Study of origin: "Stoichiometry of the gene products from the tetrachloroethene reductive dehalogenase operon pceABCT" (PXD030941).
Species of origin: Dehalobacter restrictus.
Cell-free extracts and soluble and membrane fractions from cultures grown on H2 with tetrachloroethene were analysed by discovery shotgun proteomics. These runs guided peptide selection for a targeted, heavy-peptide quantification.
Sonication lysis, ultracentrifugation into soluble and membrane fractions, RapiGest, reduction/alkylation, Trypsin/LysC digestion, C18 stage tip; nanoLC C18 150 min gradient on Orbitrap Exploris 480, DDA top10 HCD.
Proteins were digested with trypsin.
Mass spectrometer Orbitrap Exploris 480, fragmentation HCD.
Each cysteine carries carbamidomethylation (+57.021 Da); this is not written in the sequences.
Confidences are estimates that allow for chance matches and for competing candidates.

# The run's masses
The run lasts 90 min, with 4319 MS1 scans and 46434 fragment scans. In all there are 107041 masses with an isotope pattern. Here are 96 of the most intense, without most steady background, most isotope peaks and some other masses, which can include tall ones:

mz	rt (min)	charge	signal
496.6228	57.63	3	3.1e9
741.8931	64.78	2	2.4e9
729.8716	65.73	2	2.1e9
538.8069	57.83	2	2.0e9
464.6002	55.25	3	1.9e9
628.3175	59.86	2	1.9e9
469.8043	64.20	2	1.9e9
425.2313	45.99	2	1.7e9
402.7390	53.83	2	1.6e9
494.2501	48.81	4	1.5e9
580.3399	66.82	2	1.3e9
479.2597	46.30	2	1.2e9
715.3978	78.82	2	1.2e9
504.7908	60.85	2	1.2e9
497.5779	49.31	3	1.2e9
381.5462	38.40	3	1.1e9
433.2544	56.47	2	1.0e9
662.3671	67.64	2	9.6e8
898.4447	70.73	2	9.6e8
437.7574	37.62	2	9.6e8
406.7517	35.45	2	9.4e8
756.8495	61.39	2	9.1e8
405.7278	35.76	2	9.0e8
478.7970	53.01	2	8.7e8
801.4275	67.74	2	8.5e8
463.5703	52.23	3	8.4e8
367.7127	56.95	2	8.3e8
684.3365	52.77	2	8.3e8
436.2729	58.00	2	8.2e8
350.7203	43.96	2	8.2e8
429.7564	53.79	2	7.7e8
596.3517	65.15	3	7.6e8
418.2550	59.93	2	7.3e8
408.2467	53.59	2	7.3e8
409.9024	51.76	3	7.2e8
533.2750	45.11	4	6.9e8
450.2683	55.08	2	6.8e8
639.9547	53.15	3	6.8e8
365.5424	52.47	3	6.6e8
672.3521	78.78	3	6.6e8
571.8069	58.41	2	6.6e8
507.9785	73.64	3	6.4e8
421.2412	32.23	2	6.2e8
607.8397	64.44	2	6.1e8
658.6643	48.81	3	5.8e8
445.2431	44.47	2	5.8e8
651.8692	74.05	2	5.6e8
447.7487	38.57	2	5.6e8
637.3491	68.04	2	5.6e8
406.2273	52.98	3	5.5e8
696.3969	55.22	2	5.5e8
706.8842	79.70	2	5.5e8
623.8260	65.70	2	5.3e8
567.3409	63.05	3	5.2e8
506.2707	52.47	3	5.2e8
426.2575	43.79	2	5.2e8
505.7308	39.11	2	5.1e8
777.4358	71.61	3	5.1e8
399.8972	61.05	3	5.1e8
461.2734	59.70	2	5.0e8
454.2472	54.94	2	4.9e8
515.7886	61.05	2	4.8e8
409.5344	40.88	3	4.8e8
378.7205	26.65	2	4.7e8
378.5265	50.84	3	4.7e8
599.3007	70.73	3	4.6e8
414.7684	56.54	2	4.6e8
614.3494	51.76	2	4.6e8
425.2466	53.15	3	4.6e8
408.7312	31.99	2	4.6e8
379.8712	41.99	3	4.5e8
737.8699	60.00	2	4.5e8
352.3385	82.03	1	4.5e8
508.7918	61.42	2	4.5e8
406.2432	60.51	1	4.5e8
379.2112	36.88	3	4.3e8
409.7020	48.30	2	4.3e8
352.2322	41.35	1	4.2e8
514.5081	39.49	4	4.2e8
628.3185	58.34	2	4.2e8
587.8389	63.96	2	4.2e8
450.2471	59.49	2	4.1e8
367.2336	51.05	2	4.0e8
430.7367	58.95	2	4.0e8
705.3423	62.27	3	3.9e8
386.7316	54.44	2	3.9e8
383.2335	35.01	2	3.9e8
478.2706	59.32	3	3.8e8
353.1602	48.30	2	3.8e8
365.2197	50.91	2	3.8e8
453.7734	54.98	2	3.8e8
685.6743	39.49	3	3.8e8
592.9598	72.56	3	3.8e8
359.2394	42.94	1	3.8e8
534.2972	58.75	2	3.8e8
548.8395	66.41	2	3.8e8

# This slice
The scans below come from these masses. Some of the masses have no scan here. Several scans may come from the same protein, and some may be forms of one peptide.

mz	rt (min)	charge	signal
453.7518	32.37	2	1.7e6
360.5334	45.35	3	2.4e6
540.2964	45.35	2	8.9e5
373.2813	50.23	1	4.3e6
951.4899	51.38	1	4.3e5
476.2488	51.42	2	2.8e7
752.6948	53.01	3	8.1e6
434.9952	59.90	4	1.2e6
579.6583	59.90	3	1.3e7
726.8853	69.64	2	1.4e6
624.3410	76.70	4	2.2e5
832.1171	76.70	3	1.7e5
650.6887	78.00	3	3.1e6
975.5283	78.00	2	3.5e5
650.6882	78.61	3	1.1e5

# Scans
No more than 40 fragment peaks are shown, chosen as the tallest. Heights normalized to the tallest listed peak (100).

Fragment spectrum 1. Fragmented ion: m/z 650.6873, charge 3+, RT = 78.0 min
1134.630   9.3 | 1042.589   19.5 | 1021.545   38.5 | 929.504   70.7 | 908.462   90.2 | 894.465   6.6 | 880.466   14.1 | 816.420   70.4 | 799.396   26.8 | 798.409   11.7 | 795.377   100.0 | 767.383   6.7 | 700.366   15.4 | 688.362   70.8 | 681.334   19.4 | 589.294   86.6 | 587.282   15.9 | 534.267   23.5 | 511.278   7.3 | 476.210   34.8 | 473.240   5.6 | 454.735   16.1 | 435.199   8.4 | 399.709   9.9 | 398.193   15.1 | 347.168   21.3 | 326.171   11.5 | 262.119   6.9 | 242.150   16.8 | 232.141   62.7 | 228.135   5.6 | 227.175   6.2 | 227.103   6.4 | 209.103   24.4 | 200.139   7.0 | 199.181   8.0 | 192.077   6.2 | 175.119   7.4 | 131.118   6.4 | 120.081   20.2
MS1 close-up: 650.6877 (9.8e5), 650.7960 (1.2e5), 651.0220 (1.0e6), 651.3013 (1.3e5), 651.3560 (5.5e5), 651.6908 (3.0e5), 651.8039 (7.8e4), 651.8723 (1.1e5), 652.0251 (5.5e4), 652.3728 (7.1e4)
Sequences that fit: {"AHPEVFNILLQVLEDGR": "almost certain, 99%"}
Fragment annotation:
ion	m/z
imm. F	120.081
y(1)	175.119
int(IL-CO)	199.181
int(NI-CO)	200.139
b(2)	209.103
int(PE)	227.103
int(IL)	227.175
int(NI)	228.135
y(2)	232.141
int(LQ)	242.150
int(FN)	262.119
int(PEV)	326.171
y(3)	347.168
b(7)++	398.193
y(7)-H2O++	399.709
b(4)	435.199
b(8)++	454.735
int(PEVF)	473.240
y(4)	476.210
b(9)++	511.278
b(5)	534.267
int(PEVFN)	587.282
y(5)	589.294
b(6)	681.334
y(6)	688.362
int(PEVFNI)	700.366
a(7)	767.383
b(7)	795.377
y(7)-H2O	798.409
y(7)-NH3	799.396
y(7)	816.420
a(8)	880.466
b(8)	908.462
y(8)	929.504
b(9)	1021.545
y(9)	1042.589
b(10)	1134.630

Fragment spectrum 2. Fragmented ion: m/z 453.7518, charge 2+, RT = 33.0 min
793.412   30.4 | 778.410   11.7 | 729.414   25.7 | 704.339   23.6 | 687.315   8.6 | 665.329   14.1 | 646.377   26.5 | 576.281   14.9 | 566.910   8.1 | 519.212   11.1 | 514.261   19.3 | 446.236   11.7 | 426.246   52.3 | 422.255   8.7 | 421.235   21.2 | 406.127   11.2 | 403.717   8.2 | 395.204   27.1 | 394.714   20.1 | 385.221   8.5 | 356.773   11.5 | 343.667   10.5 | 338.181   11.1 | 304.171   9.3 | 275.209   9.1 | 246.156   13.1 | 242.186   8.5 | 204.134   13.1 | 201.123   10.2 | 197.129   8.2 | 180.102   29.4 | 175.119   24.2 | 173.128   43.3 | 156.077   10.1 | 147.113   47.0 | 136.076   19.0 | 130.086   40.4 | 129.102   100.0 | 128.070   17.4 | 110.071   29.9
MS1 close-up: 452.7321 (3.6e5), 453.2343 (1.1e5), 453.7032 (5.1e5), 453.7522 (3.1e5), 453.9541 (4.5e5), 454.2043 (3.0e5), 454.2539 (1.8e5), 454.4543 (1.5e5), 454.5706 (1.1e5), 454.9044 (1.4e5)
Sequences that fit: {"IM(+15.99)EELKK": "almost certain, 99%"}
Fragment annotation:
ion	m/z
y(1)-H2O	129.102
y(1)-NH3	130.086
y(1)	147.113
b(2)-CH4SO	197.129
y(2)	275.209
b(4)	519.212
y(5)	646.377
y(6)-CH4SO	729.414
y(6)	793.412

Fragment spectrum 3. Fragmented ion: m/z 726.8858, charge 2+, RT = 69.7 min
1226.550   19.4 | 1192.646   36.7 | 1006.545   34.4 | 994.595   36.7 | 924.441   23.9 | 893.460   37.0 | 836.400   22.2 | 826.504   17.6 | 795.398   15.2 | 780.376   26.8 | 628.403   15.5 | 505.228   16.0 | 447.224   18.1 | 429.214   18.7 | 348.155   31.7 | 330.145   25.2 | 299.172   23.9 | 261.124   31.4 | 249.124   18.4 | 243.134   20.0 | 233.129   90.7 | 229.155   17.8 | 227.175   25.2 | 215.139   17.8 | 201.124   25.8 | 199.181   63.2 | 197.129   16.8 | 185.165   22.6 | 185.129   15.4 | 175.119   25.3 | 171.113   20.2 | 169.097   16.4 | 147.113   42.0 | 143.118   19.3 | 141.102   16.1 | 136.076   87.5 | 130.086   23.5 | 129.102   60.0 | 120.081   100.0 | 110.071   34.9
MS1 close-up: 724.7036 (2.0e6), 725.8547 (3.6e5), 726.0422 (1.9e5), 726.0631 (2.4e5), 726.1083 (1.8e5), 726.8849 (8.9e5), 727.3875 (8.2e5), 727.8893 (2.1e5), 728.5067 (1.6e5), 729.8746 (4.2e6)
Sequences that fit: {"PYSVILFDEIEK": "almost certain, 99%"}
Fragment annotation:
ion	m/z
imm. F	120.081
y(1)-H2O	129.102
y(1)-NH3	130.086
imm. Y	136.076
y(1)	147.113
int(IL-CO)	199.181
int(EI-CO)	215.139
int(IL)	227.175
a(2)	233.129
int(EI)	243.134
b(2)	261.124
b(3)-H2O	330.145
b(3)	348.155
b(4)-H2O	429.214
b(4)	447.224
int(LFDE)	505.228
y(6)	780.376
y(7)	893.460
y(8)	1006.545
y(10)	1192.646

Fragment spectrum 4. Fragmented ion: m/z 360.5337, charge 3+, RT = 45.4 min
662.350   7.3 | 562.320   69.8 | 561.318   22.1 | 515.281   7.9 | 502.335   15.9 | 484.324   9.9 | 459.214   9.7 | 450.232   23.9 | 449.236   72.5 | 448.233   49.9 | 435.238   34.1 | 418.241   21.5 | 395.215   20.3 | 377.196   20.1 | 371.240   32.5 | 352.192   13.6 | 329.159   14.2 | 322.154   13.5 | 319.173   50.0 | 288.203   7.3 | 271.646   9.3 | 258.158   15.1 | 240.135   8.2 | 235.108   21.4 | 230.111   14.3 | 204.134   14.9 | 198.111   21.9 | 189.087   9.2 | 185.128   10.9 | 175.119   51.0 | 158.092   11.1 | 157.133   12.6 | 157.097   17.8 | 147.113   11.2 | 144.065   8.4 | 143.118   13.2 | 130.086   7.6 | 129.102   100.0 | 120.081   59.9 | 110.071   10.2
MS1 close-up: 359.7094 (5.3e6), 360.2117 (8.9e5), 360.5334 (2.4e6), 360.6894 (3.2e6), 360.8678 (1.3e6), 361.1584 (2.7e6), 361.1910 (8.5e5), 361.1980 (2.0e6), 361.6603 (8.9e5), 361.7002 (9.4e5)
Sequences that fit: {"KESLGFVSGR": "highly likely, 90%"}
Fragment annotation:
ion	m/z
imm. F	120.081
y(1)-NH3	158.092
y(1)	175.119
b(2)-H2O	240.135
y(3)	319.173
y(4)	418.241
b(5)	515.281
b(6)	662.350

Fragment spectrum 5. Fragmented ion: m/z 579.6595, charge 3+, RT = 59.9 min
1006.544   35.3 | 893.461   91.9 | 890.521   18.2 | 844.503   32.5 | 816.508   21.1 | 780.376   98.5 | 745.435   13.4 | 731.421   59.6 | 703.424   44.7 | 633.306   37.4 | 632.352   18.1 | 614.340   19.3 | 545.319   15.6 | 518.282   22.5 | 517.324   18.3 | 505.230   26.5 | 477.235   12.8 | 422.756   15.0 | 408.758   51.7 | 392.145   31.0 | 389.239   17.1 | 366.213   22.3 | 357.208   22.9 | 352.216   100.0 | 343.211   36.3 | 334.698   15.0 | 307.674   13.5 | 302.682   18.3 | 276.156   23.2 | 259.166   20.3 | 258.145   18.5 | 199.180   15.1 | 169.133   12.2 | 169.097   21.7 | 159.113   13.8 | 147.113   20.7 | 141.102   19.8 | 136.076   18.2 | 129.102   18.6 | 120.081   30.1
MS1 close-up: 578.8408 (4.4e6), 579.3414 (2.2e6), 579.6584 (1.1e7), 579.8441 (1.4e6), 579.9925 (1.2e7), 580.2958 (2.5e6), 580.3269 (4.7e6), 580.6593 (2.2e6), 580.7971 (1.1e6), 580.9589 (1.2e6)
Against scan 3, the neutral mass is about 284.20 Da heavier. The peaks in common include scan 3's y(1), y(6), y(7) and y(8). Moved by the same mass: that scan's b(2) to 545.319 (b(4) here), b(3) to 632.352 (b(5) here), b(4) to 731.421 (b(6) here).
Sequences that fit: {"RKPYSVILFDEIEK": "almost certain, 99%"}
Fragment annotation:
ion	m/z
imm. F	120.081
y(1)-H2O	129.102
imm. Y	136.076
y(1)	147.113
y(2)-H2O	258.145
y(2)	276.156
b(5)-H2O++	307.674
b(6)-H2O++	357.208
b(6)++	366.213
y(3)	389.239
int(FDE)	392.145
b(7)++	422.756
int(LFDE)	505.230
a(4)	517.324
y(4)	518.282
b(4)	545.319
b(5)-H2O	614.340
b(5)	632.352
y(5)	633.306
a(6)	703.424
b(6)	731.421
y(6)	780.376
a(7)	816.508
b(7)	844.503
y(7)	893.461
y(8)	1006.544

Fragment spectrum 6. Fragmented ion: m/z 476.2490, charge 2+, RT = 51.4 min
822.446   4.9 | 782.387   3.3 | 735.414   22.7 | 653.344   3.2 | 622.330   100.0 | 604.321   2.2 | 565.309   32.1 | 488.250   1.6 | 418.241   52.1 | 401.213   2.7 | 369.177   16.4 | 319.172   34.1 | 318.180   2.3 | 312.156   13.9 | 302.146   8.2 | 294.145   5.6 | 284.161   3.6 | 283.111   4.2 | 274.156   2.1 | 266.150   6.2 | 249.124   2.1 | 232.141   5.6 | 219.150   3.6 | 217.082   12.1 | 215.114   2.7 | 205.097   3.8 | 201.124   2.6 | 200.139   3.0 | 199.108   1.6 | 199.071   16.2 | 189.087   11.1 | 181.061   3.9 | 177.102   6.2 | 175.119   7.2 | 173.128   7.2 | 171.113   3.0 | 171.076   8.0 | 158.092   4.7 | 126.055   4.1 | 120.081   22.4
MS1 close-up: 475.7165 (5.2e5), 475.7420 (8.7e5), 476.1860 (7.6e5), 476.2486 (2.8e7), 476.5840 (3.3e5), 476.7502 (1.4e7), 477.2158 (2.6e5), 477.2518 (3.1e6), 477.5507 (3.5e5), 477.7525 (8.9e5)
Compared with scan 4, the neutral mass is about 128.10 Da lighter. Recurring here: that scan's y(1), y(3) and y(4).
Sequences that fit: {"ESLGFVSGR": "almost certain, 99%"}
Fragment annotation:
ion	m/z
imm. F	120.081
y(1)-NH3	158.092
int(LG)	171.113
int(SL-CO)	173.128
y(1)	175.119
int(GF-CO)	177.102
a(2)	189.087
b(2)-H2O	199.071
int(SL)	201.124
int(GF)	205.097
y(2)-NH3	215.114
b(2)	217.082
y(2)	232.141
y(5)-H2O++	274.156
y(3)-NH3	302.146
b(3)-H2O	312.156
int(LGF)	318.180
y(3)	319.172
b(4)-H2O	369.177
y(4)-NH3	401.213
y(4)	418.241
y(5)	565.309
y(6)-H2O	604.321
y(6)	622.330
y(7)	735.414
y(8)	822.446

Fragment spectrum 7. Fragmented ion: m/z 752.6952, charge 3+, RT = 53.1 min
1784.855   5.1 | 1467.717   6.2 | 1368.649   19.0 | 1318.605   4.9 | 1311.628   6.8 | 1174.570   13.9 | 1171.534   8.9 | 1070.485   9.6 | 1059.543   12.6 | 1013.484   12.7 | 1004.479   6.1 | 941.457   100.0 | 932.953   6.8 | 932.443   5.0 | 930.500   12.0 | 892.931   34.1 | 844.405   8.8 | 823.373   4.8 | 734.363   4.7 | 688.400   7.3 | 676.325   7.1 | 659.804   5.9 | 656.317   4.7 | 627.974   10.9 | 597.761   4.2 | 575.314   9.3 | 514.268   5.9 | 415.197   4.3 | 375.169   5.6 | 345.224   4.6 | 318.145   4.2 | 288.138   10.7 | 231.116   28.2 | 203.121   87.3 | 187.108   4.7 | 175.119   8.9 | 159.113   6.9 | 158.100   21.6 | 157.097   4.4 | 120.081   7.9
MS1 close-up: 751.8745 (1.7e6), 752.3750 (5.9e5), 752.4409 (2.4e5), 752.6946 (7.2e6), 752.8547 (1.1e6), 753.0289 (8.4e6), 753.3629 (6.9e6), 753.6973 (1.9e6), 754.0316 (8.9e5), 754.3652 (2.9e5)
Sequences that fit: {"MVGSPPGYVGHDEGGQLTEAVR": "almost certain, 99%"}
Fragment annotation:
ion	m/z
int(VG)	157.097
y(1)	175.119
a(2)	203.121
b(2)	231.116
b(3)	288.138
int(PGY)	318.145
y(3)	345.224
b(4)	375.169
int(PPGY)	415.197
int(PPGYV)	514.268
y(5)	575.314
y(12)++	656.317
y(6)	688.400
y(14)++	734.363
y(16)++	844.405
y(17)++	892.931
y(9)	930.500
y(18)-H2O++	932.443
y(18)-NH3++	932.953
y(18)++	941.457
y(20)-H2O++	1004.479
y(20)++	1013.484
y(10)	1059.543
y(11)	1174.570
y(12)	1311.628
y(13)	1368.649
y(14)	1467.717
y(17)	1784.855

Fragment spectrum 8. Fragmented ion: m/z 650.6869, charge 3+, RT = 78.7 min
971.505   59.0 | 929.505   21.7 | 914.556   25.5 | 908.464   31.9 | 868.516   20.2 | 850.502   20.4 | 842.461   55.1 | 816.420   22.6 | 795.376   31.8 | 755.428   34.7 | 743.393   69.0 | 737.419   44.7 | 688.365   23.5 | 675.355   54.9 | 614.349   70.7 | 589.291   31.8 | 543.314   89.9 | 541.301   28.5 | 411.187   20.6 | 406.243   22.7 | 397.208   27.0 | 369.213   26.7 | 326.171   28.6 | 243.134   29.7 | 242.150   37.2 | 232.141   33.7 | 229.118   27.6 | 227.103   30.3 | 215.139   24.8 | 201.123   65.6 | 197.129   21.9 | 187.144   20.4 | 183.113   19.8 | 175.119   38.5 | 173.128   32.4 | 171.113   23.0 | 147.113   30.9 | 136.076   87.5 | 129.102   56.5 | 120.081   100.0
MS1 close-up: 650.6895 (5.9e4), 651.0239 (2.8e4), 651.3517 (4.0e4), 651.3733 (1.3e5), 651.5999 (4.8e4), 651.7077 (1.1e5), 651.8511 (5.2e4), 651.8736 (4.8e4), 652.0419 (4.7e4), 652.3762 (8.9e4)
Same precursor as scan 1. Shared peaks include that scan's b(7), b(8), y(1), y(2), y(5), y(6), y(7) and y(8).
Sequences that fit: {"AHPEVFNILLQVLEDGR": "almost certain, 99%"}
Fragment annotation:
ion	m/z
imm. F	120.081
y(1)	175.119
y(2)	232.141
int(PEV)	326.171
y(5)	589.291
y(6)	688.365
b(7)	795.376
y(7)	816.420
b(8)	908.464
y(8)	929.505
Looks chimeric with: QLADIITLLEVEAPEVAK, charge 3, m/z 651.37; its peaks: y(1) 147.113, b(2) 242.150, b(5) 541.301, y(5) 543.314, y(6) 614.349, y(7) 743.393, b(7) 755.428, y(8) 842.461, b(8) 868.516, y(9) 971.505

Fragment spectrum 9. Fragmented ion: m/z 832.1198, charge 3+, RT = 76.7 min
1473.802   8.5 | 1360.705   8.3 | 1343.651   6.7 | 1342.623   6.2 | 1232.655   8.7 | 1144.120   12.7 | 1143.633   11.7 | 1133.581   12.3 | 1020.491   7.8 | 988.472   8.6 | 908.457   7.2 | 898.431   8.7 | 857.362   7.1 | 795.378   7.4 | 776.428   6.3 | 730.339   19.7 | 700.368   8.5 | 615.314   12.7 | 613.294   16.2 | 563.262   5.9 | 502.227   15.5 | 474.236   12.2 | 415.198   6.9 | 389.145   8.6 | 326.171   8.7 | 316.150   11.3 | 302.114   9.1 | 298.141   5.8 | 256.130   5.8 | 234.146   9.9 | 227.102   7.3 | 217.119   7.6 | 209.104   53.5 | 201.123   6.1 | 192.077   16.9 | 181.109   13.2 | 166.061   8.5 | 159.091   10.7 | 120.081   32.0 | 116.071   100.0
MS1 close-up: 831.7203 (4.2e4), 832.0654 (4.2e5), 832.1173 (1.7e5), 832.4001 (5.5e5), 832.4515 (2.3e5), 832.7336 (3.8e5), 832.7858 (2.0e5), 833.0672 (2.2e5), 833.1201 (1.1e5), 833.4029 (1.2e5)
Against scan 1, this peptide measures about 544.30 Da heavier. Recurring here: scan 1's b(2), b(7) and b(8). Moved by the same mass: that scan's y(2) to 776.428 (y(7) here), y(4) to 1020.491 (y(9) here), y(5) to 1133.581 (y(10) here), y(6) to 1232.655 (y(11) here), y(7) to 1360.705 (y(12) here).
Sequences that fit: {"AHPEVFNILLQVLEDGRLTDSK": "highly likely, 90%"}
Fragment annotation:
ion	m/z
imm. F	120.081
a(2)	181.109
b(2)	209.104
y(2)-NH3	217.119
y(2)	234.146
int(PEV)	326.171
int(PEVFNI)	700.368
y(7)	776.428
b(7)	795.378
b(8)	908.457
y(9)	1020.491
y(10)	1133.581
y(20)++	1143.633
y(11)	1232.655
y(12)	1360.705
y(13)	1473.802

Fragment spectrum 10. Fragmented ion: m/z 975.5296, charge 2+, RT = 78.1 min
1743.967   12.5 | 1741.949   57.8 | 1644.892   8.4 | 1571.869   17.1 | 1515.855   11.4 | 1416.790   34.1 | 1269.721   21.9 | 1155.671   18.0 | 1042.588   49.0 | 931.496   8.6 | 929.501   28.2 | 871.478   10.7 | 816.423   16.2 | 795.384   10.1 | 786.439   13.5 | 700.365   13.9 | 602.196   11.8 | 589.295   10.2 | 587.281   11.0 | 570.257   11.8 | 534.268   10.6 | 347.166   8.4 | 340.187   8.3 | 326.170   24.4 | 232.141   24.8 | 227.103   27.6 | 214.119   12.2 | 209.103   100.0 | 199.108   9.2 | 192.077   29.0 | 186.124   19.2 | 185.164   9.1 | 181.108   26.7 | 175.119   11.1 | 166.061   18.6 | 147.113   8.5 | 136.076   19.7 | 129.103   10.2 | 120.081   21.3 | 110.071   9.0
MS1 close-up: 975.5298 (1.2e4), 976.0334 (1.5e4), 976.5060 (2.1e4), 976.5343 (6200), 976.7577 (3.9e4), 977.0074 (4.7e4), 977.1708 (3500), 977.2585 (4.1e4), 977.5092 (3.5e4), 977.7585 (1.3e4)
Same neutral mass as scan 1, in a different charge state and at about the same time. The peaks in common include scan 1's b(7), y(1), y(2), y(3), y(5), y(7), y(8) and y(9).
Sequences that fit: {"AHPEVFNILLQVLEDGR": "almost certain, 99%"}
Fragment annotation:
ion	m/z
imm. H	110.071
imm. F	120.081
y(1)	175.119
a(2)	181.108
int(PE-CO)	199.108
b(2)	209.103
int(PE)	227.103
y(2)	232.141
int(PEV)	326.170
y(3)	347.166
b(5)	534.268
int(PEVFN)	587.281
y(5)	589.295
int(PEVFNI)	700.365
b(7)	795.384
y(7)	816.423
y(15)++	871.478
y(8)	929.501
y(16)-NH3++	931.496
y(9)	1042.588
y(10)	1155.671
y(11)	1269.721
y(12)	1416.790
y(13)	1515.855
y(14)	1644.892
y(15)	1741.949

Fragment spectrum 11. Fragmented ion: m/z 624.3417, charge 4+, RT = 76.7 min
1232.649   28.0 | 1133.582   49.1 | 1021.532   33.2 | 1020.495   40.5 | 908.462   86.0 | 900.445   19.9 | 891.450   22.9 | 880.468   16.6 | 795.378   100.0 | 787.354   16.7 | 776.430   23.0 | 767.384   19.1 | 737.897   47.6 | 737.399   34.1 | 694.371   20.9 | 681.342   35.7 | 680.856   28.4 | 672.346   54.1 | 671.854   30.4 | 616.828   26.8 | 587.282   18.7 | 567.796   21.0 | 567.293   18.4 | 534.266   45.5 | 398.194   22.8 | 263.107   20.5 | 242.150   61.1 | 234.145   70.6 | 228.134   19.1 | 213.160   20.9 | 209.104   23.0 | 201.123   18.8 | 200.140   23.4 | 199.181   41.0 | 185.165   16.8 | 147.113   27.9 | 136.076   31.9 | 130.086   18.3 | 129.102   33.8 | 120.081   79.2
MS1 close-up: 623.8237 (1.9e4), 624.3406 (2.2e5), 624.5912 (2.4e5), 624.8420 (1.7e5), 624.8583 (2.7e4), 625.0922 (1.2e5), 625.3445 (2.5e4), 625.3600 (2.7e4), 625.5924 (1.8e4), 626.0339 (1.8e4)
Same neutral mass as scan 9, in a different charge state and at about the same time. Recurring here: that scan's b(2), b(7), b(8), y(2), y(7), y(9), y(10) and y(11).
Sequences that fit: {"AHPEVFNILLQVLEDGRLTDSK": "highly likely, 90%"}
Fragment annotation:
ion	m/z
imm. F	120.081
y(1)-H2O	129.102
y(1)-NH3	130.086
y(1)	147.113
int(VL-CO)	185.165
int(NI-CO)	200.140
b(2)	209.104
int(VL)	213.160
int(NI)	228.134
y(2)	234.145
int(LQ)	242.150
b(7)++	398.194
b(5)	534.266
y(10)++	567.293
y(10)++ M+1	567.796
int(PEVFN)	587.282
y(11)++	616.828
y(12)-H2O++	671.854
y(12)-NH3++	672.346
y(12)++	680.856
b(6)	681.342
y(13)++	737.399
y(13)++ M+1	737.897
a(7)	767.384
y(7)	776.430
b(7)	795.378
a(8)	880.468
y(8)	891.450
b(8)	908.462
y(9)	1020.495
y(10)	1133.582
y(11)	1232.649

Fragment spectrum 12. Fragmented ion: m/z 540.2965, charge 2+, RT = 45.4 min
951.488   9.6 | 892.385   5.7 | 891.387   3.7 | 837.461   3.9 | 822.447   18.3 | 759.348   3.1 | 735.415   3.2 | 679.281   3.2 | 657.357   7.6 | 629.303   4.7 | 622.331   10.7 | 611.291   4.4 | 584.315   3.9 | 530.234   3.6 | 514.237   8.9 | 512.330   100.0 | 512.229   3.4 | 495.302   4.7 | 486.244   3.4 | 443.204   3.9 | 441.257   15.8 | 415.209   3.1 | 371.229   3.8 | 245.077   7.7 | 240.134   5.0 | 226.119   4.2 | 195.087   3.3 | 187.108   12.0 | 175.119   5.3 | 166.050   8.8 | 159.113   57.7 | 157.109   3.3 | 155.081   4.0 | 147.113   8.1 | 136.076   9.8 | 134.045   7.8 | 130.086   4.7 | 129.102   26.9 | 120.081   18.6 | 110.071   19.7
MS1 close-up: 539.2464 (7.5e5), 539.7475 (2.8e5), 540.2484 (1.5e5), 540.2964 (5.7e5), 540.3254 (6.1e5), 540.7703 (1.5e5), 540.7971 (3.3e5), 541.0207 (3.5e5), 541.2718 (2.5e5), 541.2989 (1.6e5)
Relative to scan 6, this peptide measures about 128.10 Da heavier. Shared peaks include scan 6's y(1), y(6), y(7) and y(8).
Sequences that fit: {"KESLGFVSGR": "almost certain, 99%"}
Fragment annotation:
ion	m/z
imm. F	120.081
y(1)-H2O	157.109
y(1)	175.119
b(2)-H2O	240.134
y(6)	622.331
y(7)	735.415
y(8)	822.447
y(9)	951.488

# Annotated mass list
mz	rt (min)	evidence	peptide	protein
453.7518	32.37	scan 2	IM(+15.99)EELKK	AAA domain-containing protein (A0A857DFM6)
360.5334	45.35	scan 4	KESLGFVSGR	AAA domain-containing protein (A0A857DFM6)
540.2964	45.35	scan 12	KESLGFVSGR	AAA domain-containing protein (A0A857DFM6)
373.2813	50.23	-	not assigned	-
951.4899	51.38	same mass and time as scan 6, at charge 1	ESLGFVSGR	AAA domain-containing protein (A0A857DFM6)
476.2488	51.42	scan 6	ESLGFVSGR	AAA domain-containing protein (A0A857DFM6)
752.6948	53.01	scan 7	MVGSPPGYVGHDEGGQLTEAVR	AAA domain-containing protein (A0A857DFM6)
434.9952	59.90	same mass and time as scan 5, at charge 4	RKPYSVILFDEIEK	AAA domain-containing protein (A0A857DFM6)
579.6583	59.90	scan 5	RKPYSVILFDEIEK	AAA domain-containing protein (A0A857DFM6)
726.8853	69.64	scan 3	PYSVILFDEIEK	AAA domain-containing protein (A0A857DFM6)
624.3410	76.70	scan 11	AHPEVFNILLQVLEDGRLTDSK	AAA domain-containing protein (A0A857DFM6)
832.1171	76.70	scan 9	AHPEVFNILLQVLEDGRLTDSK	AAA domain-containing protein (A0A857DFM6)
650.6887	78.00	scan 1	AHPEVFNILLQVLEDGR	AAA domain-containing protein (A0A857DFM6)
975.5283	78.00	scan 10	AHPEVFNILLQVLEDGR	AAA domain-containing protein (A0A857DFM6)
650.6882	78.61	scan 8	AHPEVFNILLQVLEDGR	AAA domain-containing protein (A0A857DFM6)

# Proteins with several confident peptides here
- Scans 1, 2, 3, 4, 5, 6, 7, 8, 9, 10, 11 and 12: 8 peptides of AAA domain-containing protein (GQ588_02575, A0A857DFM6). These scans cover residues 593-650, 674-683 and 696-702 of its 827 residues.